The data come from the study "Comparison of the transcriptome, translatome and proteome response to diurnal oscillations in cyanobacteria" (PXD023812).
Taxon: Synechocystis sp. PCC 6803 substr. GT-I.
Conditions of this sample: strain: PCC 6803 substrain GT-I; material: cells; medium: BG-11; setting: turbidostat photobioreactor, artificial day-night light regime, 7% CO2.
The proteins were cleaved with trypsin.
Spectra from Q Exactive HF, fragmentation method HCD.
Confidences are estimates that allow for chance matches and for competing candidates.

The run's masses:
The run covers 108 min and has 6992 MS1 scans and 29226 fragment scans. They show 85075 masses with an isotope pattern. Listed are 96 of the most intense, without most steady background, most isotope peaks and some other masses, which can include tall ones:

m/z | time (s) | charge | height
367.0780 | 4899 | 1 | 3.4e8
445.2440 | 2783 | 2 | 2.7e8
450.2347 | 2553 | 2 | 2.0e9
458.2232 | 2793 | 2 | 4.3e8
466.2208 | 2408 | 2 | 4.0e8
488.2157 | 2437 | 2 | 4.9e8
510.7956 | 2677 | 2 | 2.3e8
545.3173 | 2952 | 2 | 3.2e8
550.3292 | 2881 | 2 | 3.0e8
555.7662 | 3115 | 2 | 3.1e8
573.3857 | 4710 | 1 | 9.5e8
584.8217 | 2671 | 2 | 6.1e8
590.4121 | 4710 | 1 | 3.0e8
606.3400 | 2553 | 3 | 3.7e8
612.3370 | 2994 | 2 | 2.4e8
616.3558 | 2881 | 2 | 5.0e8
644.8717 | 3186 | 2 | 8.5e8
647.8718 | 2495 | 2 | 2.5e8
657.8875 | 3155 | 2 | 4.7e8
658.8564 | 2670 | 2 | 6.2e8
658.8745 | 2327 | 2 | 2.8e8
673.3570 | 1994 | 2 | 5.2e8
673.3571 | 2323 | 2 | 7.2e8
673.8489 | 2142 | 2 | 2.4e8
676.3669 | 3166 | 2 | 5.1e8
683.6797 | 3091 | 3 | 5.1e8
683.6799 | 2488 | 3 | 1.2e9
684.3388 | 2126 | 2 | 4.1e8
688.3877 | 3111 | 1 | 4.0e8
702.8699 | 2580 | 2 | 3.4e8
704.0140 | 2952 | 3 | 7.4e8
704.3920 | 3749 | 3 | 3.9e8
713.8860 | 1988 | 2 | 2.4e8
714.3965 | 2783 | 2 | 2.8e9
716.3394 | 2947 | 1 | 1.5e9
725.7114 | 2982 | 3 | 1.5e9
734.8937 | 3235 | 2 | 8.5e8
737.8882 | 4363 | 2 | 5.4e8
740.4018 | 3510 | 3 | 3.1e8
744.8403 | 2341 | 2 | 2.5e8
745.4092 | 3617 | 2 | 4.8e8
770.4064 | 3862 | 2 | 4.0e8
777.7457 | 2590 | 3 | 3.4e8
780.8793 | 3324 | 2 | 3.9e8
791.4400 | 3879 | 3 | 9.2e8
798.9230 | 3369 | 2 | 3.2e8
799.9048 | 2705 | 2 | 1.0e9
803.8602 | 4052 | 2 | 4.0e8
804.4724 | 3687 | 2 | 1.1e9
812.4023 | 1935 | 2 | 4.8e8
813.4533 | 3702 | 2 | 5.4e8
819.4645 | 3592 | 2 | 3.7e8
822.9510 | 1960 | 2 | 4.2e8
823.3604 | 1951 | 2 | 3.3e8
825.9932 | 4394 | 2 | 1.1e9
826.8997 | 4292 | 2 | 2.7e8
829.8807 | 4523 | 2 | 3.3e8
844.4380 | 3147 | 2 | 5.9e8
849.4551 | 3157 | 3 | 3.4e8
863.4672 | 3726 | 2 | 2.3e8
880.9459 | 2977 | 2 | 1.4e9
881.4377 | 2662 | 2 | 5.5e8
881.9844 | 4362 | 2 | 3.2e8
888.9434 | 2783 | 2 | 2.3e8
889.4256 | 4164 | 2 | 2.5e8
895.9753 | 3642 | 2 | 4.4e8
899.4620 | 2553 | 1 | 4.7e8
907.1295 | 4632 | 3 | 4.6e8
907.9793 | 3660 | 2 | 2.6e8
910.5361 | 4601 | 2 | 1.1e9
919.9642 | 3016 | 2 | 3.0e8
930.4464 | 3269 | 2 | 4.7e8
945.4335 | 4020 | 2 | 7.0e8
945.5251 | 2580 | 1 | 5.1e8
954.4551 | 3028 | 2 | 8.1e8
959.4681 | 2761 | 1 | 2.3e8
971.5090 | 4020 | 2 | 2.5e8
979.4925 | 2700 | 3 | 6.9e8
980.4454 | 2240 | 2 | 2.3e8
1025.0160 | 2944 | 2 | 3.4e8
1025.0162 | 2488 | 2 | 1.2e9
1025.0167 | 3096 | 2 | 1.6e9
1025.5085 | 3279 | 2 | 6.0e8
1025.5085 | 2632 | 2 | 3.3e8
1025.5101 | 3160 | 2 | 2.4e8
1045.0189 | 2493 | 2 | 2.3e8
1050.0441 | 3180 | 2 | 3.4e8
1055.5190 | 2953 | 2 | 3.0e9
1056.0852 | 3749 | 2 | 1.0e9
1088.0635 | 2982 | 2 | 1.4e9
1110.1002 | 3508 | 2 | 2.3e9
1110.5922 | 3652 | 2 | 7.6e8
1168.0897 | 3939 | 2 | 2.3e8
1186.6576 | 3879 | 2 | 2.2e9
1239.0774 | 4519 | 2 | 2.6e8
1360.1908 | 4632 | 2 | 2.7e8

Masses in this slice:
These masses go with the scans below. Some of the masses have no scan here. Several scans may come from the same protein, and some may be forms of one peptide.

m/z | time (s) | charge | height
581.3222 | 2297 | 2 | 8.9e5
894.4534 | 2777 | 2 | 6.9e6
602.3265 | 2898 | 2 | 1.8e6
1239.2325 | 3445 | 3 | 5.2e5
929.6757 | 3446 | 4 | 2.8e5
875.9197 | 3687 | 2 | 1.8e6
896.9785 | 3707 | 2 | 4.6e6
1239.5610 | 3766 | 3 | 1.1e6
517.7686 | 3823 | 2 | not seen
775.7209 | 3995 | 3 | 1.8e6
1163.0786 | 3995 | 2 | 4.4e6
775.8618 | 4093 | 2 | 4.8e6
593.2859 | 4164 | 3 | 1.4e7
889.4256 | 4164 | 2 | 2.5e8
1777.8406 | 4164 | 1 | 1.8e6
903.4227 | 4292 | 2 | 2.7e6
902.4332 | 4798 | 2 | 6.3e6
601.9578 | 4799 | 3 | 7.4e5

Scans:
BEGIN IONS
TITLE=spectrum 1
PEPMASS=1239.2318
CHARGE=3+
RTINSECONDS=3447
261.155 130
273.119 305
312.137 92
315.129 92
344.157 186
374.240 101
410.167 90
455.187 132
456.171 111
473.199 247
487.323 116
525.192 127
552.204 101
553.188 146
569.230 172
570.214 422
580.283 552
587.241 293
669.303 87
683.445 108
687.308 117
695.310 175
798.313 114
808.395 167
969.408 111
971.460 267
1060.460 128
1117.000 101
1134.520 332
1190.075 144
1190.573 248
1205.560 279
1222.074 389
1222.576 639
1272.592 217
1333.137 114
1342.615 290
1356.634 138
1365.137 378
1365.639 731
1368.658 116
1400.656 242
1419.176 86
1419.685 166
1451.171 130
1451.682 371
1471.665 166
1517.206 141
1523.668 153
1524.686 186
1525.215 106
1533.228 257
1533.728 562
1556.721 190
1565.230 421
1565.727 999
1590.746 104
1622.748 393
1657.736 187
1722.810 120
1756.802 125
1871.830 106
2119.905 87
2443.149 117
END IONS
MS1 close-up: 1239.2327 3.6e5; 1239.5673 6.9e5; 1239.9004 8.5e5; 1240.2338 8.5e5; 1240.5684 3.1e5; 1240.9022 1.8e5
Likeliest peptide: TGNAENPMTAGQTPLLTM[+15.9949]DVWEHAYYLDYQNR
Confidence in the match: firm
Peak assignments: b3+ at 273.119, internal-NAE at 315.129, b4+ at 344.157, b5-H2O+ at 455.187, b5-NH3+ at 456.171, b5+ at 473.199, b6-H2O+ at 569.230, b6-NH3+ at 570.214, y4+ at 580.283, b6+ at 587.241, y5+ at 695.310, b8-NH3+ at 798.313, y6+ at 808.395, b10-H2O+ at 969.408, y7+ at 971.460, y16++ at 1060.460, y17++ at 1117.000, y8+ at 1134.520, y19-CH4SO++ at 1190.075, y19-CH4SO++ M+1 at 1190.573, y9+ at 1205.560, y19++ at 1222.074, y19++ M+1 at 1222.576, y20++ at 1272.592, y22-CH4SO++ at 1333.137, y10+ at 1342.615, y22-NH3++ at 1356.634, y22++ at 1365.137, y22++ M+1 at 1365.639, y23-CH4SO++ at 1368.658, y23++ at 1400.656, y24-CH4SO++ at 1419.176, y24-CH4SO++ M+1 at 1419.685, y24++ at 1451.171, y24++ M+1 at 1451.682, y11+ at 1471.665, y26-CH4SO++ at 1533.228, y26-CH4SO++ M+1 at 1533.728, y26-NH3++ at 1556.721, y26++ at 1565.230, y26++ M+1 at 1565.727, y12+ at 1657.736, y13+ at 1756.802, y14+ at 1871.830, y16+ at 2119.905, y19+ at 2443.149

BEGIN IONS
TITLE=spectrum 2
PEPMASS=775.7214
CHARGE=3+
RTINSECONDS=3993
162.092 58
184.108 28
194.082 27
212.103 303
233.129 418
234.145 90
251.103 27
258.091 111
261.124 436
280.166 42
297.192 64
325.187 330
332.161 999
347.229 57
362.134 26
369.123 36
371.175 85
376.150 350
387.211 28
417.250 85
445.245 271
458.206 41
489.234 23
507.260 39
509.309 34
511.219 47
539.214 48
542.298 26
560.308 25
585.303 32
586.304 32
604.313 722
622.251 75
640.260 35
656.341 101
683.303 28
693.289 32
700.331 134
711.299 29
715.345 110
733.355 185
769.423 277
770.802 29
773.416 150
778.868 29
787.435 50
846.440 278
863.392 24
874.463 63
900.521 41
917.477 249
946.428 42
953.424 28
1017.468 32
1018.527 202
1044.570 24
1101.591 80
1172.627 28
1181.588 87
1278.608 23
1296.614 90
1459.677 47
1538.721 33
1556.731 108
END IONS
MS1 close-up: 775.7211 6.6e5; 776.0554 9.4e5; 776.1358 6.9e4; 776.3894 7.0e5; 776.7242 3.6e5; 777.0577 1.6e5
Likeliest peptide: [+26.0157]-AYALPNLPYDYTALEPC[+57.0215]ISK
Confidence in the match: good
Peak assignments: internal-PN-CO at 184.108, internal-PN at 212.103, a2+ at 233.129, y2+ at 234.145, internal-PC[+57.0215] at 258.091, b2+ at 261.124, internal-LPN at 325.187, b3+ at 332.161, y3+ at 347.229, internal-PC[+57.0215]I at 371.175, internal-PYD at 376.150, a4+ at 417.250, b4+ at 445.245, internal-PC[+57.0215]IS at 458.206, internal-LPYD at 489.234, y4+ at 507.260, internal-PYDY at 539.214, b5+ at 542.298, internal-PNLPY at 585.303, y5-H2O+ at 586.304, y5+ at 604.313, internal-PYDYT at 640.260, b6+ at 656.341, internal-PNLPYD at 700.331, internal-PYDYTA at 711.299, y6-H2O+ at 715.345, y6+ at 733.355, b7+ at 769.423, y13++ at 778.868, y7+ at 846.440, y8+ at 917.477, y9+ at 1018.527, y10+ at 1181.588, y11-H2O+ at 1278.608, y11+ at 1296.614, y12+ at 1459.677, y13-H2O+ at 1538.721, y13+ at 1556.731

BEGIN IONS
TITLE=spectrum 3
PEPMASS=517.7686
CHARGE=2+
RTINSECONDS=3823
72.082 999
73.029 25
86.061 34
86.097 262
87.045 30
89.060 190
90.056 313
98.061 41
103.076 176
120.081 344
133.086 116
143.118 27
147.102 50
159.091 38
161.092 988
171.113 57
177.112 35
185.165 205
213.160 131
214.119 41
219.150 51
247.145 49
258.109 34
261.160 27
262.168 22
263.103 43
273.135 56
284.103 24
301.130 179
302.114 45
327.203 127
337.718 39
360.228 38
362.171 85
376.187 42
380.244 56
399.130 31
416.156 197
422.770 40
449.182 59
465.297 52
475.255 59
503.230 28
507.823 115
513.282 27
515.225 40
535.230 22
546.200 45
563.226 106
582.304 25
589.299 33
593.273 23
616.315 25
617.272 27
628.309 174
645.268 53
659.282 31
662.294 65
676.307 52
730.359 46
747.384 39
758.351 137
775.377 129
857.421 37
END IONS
Likeliest peptide: LVNWDFVAA
Confidence in the match: firm
Peak assignments: imm(V) at 72.082, imm(L/I) at 86.097, y1+ at 90.056, imm(F) at 120.081, internal-VA-CO at 143.118, imm(W) at 159.091, y2+ at 161.092, internal-VA at 171.113, a2+ at 185.165, b2+ at 213.160, internal-VN at 214.119, internal-FV-CO at 219.150, internal-FV at 247.145, internal-DF at 263.103, internal-NW-CO at 273.135, internal-NW at 301.130, internal-WD at 302.114, b3+ at 327.203, internal-DFV at 362.171, internal-NWD at 416.156, internal-WDF at 449.182, b4+ at 513.282, internal-VNWD at 515.225, internal-NWDF at 563.226, b5+ at 628.309, a6+ at 747.384, b6-NH3+ at 758.351, b6+ at 775.377, b7-NH3+ at 857.421

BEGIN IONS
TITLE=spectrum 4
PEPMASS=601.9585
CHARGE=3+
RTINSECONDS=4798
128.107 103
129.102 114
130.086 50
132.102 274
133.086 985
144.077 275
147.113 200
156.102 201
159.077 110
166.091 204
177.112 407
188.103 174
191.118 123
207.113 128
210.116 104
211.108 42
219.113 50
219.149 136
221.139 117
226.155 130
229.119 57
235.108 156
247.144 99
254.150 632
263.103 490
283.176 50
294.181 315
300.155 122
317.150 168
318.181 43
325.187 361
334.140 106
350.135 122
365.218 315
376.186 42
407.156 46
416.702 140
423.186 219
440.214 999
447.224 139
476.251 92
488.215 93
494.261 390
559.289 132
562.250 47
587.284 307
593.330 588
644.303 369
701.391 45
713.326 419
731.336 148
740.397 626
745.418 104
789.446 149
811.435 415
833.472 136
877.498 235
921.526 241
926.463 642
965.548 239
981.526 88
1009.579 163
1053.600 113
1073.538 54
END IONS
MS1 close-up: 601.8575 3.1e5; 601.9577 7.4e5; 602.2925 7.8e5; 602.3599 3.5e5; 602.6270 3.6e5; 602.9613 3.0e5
Likeliest peptide: [+26.0157]-INADFGSFDAFVEAFK
Confidence in the match: good
Peak assignments: y1-H2O+ at 129.102, y1-NH3+ at 130.086, y1+ at 147.113, internal-AF-CO at 191.118, internal-SF-CO at 207.113, internal-VE-H2O at 211.108, internal-AF at 219.113, internal-FV-CO at 219.149, a2+ at 226.155, internal-VE at 229.119, internal-SF at 235.108, internal-FV at 247.144, b2+ at 254.150, internal-DF at 263.103, y2+ at 294.181, internal-VEA at 300.155, internal-AFV at 318.181, b3+ at 325.187, internal-ADF at 334.140, internal-SFD at 350.135, y3+ at 365.218, internal-FVE at 376.186, internal-DFGS at 407.156, b4-NH3+ at 423.186, b4+ at 440.214, internal-AFVE at 447.224, y4-H2O+ at 476.251, y4+ at 494.261, a5+ at 559.289, b5+ at 587.284, y5+ at 593.330, b6+ at 644.303, b7-H2O+ at 713.326, b7+ at 731.336, y6+ at 740.397, y7+ at 811.435, y8+ at 926.463, y9+ at 1073.538

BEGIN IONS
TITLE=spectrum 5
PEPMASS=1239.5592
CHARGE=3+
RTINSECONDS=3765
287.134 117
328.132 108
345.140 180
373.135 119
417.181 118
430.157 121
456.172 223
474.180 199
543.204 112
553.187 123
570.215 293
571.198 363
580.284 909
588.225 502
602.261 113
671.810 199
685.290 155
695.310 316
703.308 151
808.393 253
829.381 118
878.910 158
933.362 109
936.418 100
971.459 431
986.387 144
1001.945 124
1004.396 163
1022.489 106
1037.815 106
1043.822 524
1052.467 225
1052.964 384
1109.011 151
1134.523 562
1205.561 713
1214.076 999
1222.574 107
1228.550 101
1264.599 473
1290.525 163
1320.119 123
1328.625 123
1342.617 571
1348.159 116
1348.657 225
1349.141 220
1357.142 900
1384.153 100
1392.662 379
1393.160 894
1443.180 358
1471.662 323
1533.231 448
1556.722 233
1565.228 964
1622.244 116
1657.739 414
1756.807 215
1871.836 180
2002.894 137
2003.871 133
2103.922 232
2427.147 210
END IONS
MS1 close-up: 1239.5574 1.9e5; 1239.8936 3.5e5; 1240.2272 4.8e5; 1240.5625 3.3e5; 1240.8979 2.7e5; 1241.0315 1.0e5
Compared with scan 1, this peptide measures about 0.98 Da heavier. Shared peaks include that scan's y8+, y9+, y10+, y11+, y12+, y13+, y14+ and y26++. Shifted by that mass: that scan's b4+ to 345.140, b5+ to 474.180, b6+ to 588.225.
Likeliest peptide: TGN[+0.9840]AENPM[+15.9949]TAGQTPLLTMDVWEHAYYLDYQNR
Confidence in the match: good
Peak assignments: internal-GQT at 287.134, b4+ at 345.140, internal-GN[+0.9840]AE at 373.135, internal-PM[+15.9949]TA at 417.181, internal-N[+0.9840]AEN at 430.157, b5-H2O+ at 456.172, b5+ at 474.180, b6-H2O+ at 570.215, b6-NH3+ at 571.198, y4+ at 580.284, b6+ at 588.225, internal-PM[+15.9949]TAGQ at 602.261, y10++ at 671.810, y5+ at 695.310, y6+ at 808.393, y12++ at 829.381, y13++ at 878.910, b9+ at 933.362, y14++ at 936.418, y7+ at 971.459, b10-H2O+ at 986.387, y15++ at 1001.945, b10+ at 1004.396, y16++ at 1052.467, y16++ M+1 at 1052.964, y17++ at 1109.011, y8+ at 1134.523, y9+ at 1205.561, y19++ at 1214.076, y20++ at 1264.599, b13+ at 1290.525, y21-NH3++ at 1320.119, y21++ at 1328.625, y10+ at 1342.617, y22++ at 1357.142, y23-NH3++ at 1384.153, y23++ at 1392.662, y23++ M+1 at 1393.160, y24++ at 1443.180, y11+ at 1471.662, y26-CH4SO++ at 1533.231, y26-NH3++ at 1556.722, y26++ at 1565.228, y27++ at 1622.244, y12+ at 1657.739, y13+ at 1756.807, y14+ at 1871.836, y16+ at 2103.922, y19+ at 2427.147

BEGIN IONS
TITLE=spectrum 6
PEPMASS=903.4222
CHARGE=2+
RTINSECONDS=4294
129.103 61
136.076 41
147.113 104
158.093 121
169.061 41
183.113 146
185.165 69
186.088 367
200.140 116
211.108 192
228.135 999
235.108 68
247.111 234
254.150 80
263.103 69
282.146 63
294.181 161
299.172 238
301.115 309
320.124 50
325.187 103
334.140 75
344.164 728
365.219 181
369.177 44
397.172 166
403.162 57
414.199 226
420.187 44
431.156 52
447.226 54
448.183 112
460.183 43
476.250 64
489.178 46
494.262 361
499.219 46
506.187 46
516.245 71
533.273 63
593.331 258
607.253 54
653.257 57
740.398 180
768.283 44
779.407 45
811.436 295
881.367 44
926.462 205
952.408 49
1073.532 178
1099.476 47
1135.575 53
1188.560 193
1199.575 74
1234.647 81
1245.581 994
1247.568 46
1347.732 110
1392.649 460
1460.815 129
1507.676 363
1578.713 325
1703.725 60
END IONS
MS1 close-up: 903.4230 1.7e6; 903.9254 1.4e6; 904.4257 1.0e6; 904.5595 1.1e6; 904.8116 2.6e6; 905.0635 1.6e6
Compared with scan 4, the neutral mass is about 1.98 Da heavier. Shared peaks include scan 4's y2+, y3+, y4+, y5+, y6+, y7+, y8+ and y9+.
Likeliest peptide: INADFGS[+27.9949]FDAFVEAFK
Confidence in the match: good
Peak assignments: y1-H2O+ at 129.103, y1+ at 147.113, internal-NA-CO at 158.093, internal-NA at 186.088, a2+ at 200.140, b2-NH3+ at 211.108, b2+ at 228.135, internal-DF-CO at 235.108, internal-DF at 263.103, b3-NH3+ at 282.146, y2+ at 294.181, b3+ at 299.172, internal-NAD at 301.115, internal-DFG at 320.124, internal-ADF at 334.140, y3+ at 365.219, b4-NH3+ at 397.172, b4+ at 414.199, internal-AFVE at 447.226, internal-NADF at 448.183, y4-H2O+ at 476.250, y4+ at 494.262, y5+ at 593.331, y6+ at 740.398, y7+ at 811.436, y8+ at 926.462, y9+ at 1073.532, y10+ at 1188.560, y11+ at 1245.581, y12+ at 1392.649, y13+ at 1507.676, y14+ at 1578.713

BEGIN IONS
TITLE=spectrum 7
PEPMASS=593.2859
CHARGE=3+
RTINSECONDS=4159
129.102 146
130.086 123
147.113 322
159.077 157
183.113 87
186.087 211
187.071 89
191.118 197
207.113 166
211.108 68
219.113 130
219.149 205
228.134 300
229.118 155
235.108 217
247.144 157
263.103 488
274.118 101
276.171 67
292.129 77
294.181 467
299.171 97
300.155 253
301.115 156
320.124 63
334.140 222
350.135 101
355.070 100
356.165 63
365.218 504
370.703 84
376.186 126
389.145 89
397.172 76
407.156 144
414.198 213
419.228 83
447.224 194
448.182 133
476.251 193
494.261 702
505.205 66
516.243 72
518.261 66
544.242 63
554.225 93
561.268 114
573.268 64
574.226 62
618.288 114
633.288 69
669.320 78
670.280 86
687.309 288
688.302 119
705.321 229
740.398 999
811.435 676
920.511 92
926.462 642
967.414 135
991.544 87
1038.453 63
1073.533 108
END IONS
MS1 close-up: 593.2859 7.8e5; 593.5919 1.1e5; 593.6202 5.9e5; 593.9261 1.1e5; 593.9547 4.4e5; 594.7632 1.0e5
Against scan 4, the neutral mass is about 26.02 Da lighter. The peaks in common include scan 4's y1+, y2+, y3+, y4+, y6+, y7+, y8+ and y9+. Moved by the same mass: that scan's b2+ to 228.134, b3+ to 299.171, b4+ to 414.198, b5+ to 561.268, b6+ to 618.288.
Likeliest peptide: INADFGSFDAFVEAFK
Confidence in the match: firm
Peak assignments: y1-H2O+ at 129.102, y1-NH3+ at 130.086, y1+ at 147.113, internal-AD-CO at 159.077, y3++ at 183.113, internal-NA at 186.087, internal-AD at 187.071, internal-AF-CO at 191.118, internal-SF-CO at 207.113, b2-NH3+ at 211.108, internal-AF at 219.113, internal-FV-CO at 219.149, b2+ at 228.134, internal-VE at 229.118, internal-SF at 235.108, internal-FV at 247.144, internal-DF at 263.103, internal-FGS-H2O at 274.118, y2-H2O+ at 276.171, internal-FGS at 292.129, y2+ at 294.181, b3+ at 299.171, internal-VEA at 300.155, internal-NAD at 301.115, internal-DFG at 320.124, internal-ADF at 334.140, internal-SFD at 350.135, y3+ at 365.218, y6++ at 370.703, internal-FVE at 376.186, b4-NH3+ at 397.172, internal-DFGS at 407.156, b4+ at 414.198, internal-AFVE at 447.224, internal-NADF at 448.182, y4-H2O+ at 476.251, y4+ at 494.261, b5-NH3+ at 544.242, b5+ at 561.268, b6+ at 618.288, b7-H2O+ at 687.309, b7+ at 705.321, y6+ at 740.398, y7+ at 811.435, y8+ at 926.462, b9+ at 967.414, b10+ at 1038.453, y9+ at 1073.533

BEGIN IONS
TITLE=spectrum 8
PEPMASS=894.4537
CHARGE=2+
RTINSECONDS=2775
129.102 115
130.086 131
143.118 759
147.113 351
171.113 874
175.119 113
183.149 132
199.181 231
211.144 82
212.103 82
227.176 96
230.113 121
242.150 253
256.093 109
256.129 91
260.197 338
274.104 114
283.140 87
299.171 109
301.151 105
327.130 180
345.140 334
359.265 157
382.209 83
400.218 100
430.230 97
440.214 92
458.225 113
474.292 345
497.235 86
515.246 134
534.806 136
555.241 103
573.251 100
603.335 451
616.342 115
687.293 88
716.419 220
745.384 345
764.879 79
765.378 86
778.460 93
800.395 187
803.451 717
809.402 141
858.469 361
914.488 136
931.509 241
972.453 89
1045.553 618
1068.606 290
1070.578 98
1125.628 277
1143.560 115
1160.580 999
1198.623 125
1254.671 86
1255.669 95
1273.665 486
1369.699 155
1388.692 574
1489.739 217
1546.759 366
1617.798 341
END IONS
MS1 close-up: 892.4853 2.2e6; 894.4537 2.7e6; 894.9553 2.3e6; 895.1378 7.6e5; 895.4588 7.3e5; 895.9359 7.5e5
Likeliest peptide: AVAGTDLDNQSIEDVIK
Confidence in the match: firm
Peak assignments: y1-H2O+ at 129.102, y1-NH3+ at 130.086, a2+ at 143.118, y1+ at 147.113, b2+ at 171.113, internal-AGT-H2O at 212.103, internal-AGT at 230.113, b3+ at 242.150, internal-GTD-H2O at 256.093, y2+ at 260.197, internal-GTD at 274.104, b4+ at 299.171, internal-AGTD at 345.140, y3+ at 359.265, b5-H2O+ at 382.209, b5+ at 400.218, internal-QSIE at 458.225, y4+ at 474.292, b6-H2O+ at 497.235, b6+ at 515.246, y5+ at 603.335, y6+ at 716.419, y14-H2O++ at 764.879, y14-H2O++ M+1 at 765.378, y15-H2O++ at 800.395, y7+ at 803.451, y15++ at 809.402, y8-NH3+ at 914.488, y8+ at 931.509, y9+ at 1045.553, y10-NH3+ at 1143.560, y10+ at 1160.580, y11+ at 1273.665, y12+ at 1388.692, y13+ at 1489.739, y14+ at 1546.759, y15+ at 1617.798

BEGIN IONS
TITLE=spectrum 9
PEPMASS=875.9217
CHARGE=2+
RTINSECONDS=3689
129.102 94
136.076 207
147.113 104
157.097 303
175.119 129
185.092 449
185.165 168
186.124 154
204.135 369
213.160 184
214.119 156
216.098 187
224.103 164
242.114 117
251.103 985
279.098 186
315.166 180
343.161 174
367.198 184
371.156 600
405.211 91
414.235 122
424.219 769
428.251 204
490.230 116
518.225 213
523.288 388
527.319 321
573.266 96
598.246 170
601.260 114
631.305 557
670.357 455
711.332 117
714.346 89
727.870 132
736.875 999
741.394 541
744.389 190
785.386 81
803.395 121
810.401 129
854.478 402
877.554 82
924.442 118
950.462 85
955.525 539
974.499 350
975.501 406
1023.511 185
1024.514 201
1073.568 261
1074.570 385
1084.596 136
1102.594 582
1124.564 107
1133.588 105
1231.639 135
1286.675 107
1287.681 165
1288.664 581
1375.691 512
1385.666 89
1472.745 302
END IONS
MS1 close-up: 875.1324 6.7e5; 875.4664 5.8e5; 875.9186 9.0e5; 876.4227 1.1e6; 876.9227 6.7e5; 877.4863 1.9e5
Likeliest peptide: DYPSGEFTLAFVGYGK
Confidence in the match: firm
Peak assignments: y1-H2O+ at 129.102, imm(Y) at 136.076, y1+ at 147.113, internal-VG at 157.097, internal-PS at 185.092, y2-H2O+ at 186.124, y2+ at 204.135, internal-PSG-H2O at 224.103, internal-PSG at 242.114, a2+ at 251.103, b2+ at 279.098, y3+ at 367.198, internal-PSGE at 371.156, y4+ at 424.219, internal-PSGEF at 518.225, y5+ at 523.288, y6+ at 670.357, y14-H2O++ at 727.870, y14++ at 736.875, y7+ at 741.394, y8+ at 854.478, y9+ at 955.525, y10+ at 1102.594, y11+ at 1231.639, y12+ at 1288.664, y13+ at 1375.691, y14+ at 1472.745

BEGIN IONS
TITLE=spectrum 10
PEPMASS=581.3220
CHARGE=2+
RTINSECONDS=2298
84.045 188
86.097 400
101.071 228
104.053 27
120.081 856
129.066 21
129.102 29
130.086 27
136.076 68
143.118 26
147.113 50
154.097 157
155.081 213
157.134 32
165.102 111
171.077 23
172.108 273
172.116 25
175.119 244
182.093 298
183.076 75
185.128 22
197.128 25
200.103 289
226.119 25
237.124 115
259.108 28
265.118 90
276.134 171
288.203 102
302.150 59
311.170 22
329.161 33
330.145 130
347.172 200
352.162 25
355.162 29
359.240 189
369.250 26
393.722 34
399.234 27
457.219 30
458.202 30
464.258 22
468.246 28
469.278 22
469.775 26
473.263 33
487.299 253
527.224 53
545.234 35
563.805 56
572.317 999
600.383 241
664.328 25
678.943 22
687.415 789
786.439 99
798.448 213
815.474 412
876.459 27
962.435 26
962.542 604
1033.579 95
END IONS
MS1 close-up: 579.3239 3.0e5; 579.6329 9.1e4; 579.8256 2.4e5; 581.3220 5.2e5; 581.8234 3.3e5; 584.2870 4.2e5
Likeliest peptide: QAFQSLQALR
Confidence in the match: firm
Peak assignments: imm(Q-NH3) at 84.045, imm(L/I) at 86.097, a1+ at 101.071, imm(F) at 120.081, internal-AL-CO at 157.134, a2+ at 172.108, y1+ at 175.119, b2-H2O+ at 182.093, b2-NH3+ at 183.076, internal-AL at 185.128, b2+ at 200.103, internal-FQ at 276.134, y2+ at 288.203, b3-H2O+ at 329.161, b3-NH3+ at 330.145, b3+ at 347.172, y3+ at 359.240, y7-H2O++ at 399.234, b4-H2O+ at 457.219, b4-NH3+ at 458.202, y8-NH3++ at 473.263, y4+ at 487.299, b5-NH3+ at 545.234, parent-H2O++ at 572.317, y5+ at 600.383, y6+ at 687.415, y7-NH3+ at 798.448, y7+ at 815.474, y8+ at 962.542, y9+ at 1033.579

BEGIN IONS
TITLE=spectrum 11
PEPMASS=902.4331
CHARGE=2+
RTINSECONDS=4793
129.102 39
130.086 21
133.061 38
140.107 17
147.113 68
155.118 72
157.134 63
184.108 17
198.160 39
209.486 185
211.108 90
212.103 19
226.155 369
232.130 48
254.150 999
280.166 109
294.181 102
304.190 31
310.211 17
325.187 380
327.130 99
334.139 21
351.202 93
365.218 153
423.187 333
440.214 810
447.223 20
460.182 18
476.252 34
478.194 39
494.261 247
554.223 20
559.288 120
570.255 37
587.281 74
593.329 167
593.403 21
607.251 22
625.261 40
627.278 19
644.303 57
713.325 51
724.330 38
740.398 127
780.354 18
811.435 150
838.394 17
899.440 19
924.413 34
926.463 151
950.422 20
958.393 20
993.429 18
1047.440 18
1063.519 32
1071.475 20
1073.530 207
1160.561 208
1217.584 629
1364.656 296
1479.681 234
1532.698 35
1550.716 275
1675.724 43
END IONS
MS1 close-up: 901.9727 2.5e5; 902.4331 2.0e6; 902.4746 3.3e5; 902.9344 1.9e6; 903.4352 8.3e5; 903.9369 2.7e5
Same neutral mass as scan 4, at another charge and at about the same time. The peaks in common include scan 4's y2+, y3+, y4+, y5+, y6+, y7+, y8+ and y9+.
Likeliest peptide: [+26.0157]-INADFGSFDAFVEAFK
Confidence in the match: tentative
Peak assignments: y1-H2O+ at 129.102, y1-NH3+ at 130.086, b1+ at 140.107, y1+ at 147.113, a2+ at 226.155, b2+ at 254.150, y2+ at 294.181, b3+ at 325.187, internal-ADF at 334.139, y3+ at 365.218, b4-NH3+ at 423.187, b4+ at 440.214, internal-AFVE at 447.223, y4-H2O+ at 476.252, y4+ at 494.261, a5+ at 559.288, b5-NH3+ at 570.255, b5+ at 587.281, y5+ at 593.329, b6-NH3+ at 627.278, b6+ at 644.303, b7-H2O+ at 713.325, y6+ at 740.398, y7+ at 811.435, y8+ at 926.463, b9+ at 993.429, b10-NH3+ at 1047.440, y9+ at 1073.530, y10+ at 1160.561, y11+ at 1217.584, y12+ at 1364.656, y13+ at 1479.681, y14-H2O+ at 1532.698, y14+ at 1550.716

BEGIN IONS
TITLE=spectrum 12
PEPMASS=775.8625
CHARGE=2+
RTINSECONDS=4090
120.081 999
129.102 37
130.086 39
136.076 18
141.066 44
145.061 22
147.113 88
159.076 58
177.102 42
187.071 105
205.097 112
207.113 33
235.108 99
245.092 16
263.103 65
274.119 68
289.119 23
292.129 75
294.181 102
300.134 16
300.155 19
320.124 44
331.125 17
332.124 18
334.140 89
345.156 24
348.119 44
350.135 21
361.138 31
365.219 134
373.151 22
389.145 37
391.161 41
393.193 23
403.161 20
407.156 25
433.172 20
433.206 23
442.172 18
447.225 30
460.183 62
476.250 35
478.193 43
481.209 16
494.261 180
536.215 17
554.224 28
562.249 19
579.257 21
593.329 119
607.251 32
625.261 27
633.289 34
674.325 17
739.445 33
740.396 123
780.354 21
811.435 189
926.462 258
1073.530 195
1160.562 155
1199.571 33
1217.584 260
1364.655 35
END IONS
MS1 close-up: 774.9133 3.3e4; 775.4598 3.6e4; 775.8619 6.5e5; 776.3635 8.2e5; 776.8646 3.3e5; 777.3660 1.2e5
Relative to scan 7, the neutral mass is about 227.13 Da lighter. Shared peaks include scan 7's y1+, y2+, y3+, y4+, y6+, y7+, y8+ and y9+. Moved by the same mass: that scan's b4+ to 187.071 (b2+ here), b5+ to 334.140 (b3+ here), b6+ to 391.161 (b4+ here), b7+ to 478.193 (b5+ here).
Likeliest peptide: ADFGSFDAFVEAFK
Confidence in the match: firm
Peak assignments: imm(F) at 120.081, y1-H2O+ at 129.102, y1-NH3+ at 130.086, internal-GS at 145.061, y1+ at 147.113, a2+ at 159.076, internal-FG-CO at 177.102, b2+ at 187.071, internal-FG at 205.097, internal-SF-CO at 207.113, internal-SF at 235.108, internal-DF at 263.103, internal-FGS-H2O at 274.119, internal-FGS at 292.129, y2+ at 294.181, internal-VEA at 300.155, internal-DFG at 320.124, internal-SFD-H2O at 332.124, b3+ at 334.140, internal-SFD at 350.135, y3+ at 365.219, b4-H2O+ at 373.151, b4+ at 391.161, internal-DFGS at 407.156, internal-DAFV at 433.206, internal-AFVE at 447.225, b5-H2O+ at 460.183, y4-H2O+ at 476.250, b5+ at 478.193, internal-FDAF at 481.209, y4+ at 494.261, y5+ at 593.329, b6-H2O+ at 607.251, b6+ at 625.261, y6+ at 740.396, y7+ at 811.435, y8+ at 926.462, y9+ at 1073.530, y10+ at 1160.562, y11-H2O+ at 1199.571, y11+ at 1217.584, y12+ at 1364.655

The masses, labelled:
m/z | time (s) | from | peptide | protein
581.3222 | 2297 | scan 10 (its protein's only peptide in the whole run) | QAFQSLQALR | Uncharacterized protein (Q6ZEB2) (rests on one peptide)
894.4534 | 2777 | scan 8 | AVAGTDLDNQSIEDVIK | sodB
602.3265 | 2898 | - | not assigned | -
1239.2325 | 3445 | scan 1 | TGNAENPMTAGQTPLLTM[+15.9949]DVWEHAYYLDYQNR | sodB
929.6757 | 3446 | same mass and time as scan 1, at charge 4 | TGNAENPMTAGQTPLLTM[+15.9949]DVWEHAYYLDYQNR | sodB
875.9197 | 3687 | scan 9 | DYPSGEFTLAFVGYGK | gloA
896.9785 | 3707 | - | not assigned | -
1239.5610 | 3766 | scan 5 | TGN[+0.9840]AENPM[+15.9949]TAGQTPLLTMDVWEHAYYLDYQNR | sodB
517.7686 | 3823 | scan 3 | LVNWDFVAA | sodB
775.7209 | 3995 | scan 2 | [+26.0157]-AYALPNLPYDYTALEPC[+57.0215]ISK | sodB
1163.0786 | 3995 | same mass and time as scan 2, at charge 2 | [+26.0157]-AYALPNLPYDYTALEPC[+57.0215]ISK | sodB
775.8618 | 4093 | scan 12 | ADFGSFDAFVEAFK | sodB
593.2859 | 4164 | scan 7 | INADFGSFDAFVEAFK | sodB
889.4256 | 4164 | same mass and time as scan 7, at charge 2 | INADFGSFDAFVEAFK | sodB
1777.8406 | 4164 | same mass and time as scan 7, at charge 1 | INADFGSFDAFVEAFK | sodB
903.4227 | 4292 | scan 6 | INADFGS[+27.9949]FDAFVEAFK | sodB
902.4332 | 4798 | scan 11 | [+26.0157]-INADFGSFDAFVEAFK (uncertain) | sodB, if the peptide is right
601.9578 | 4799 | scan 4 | [+26.0157]-INADFGSFDAFVEAFK | sodB

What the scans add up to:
- Scans 1, 2, 3, 4, 5, 6, 7, 8 and 12: 6 peptides of Superoxide dismutase [Fe] (sodB, P77968). These scans cover residues 2-21, 42-58, 102-117, 143-174 and 186-194 of its 199 residues. Scan 11 may belong here too.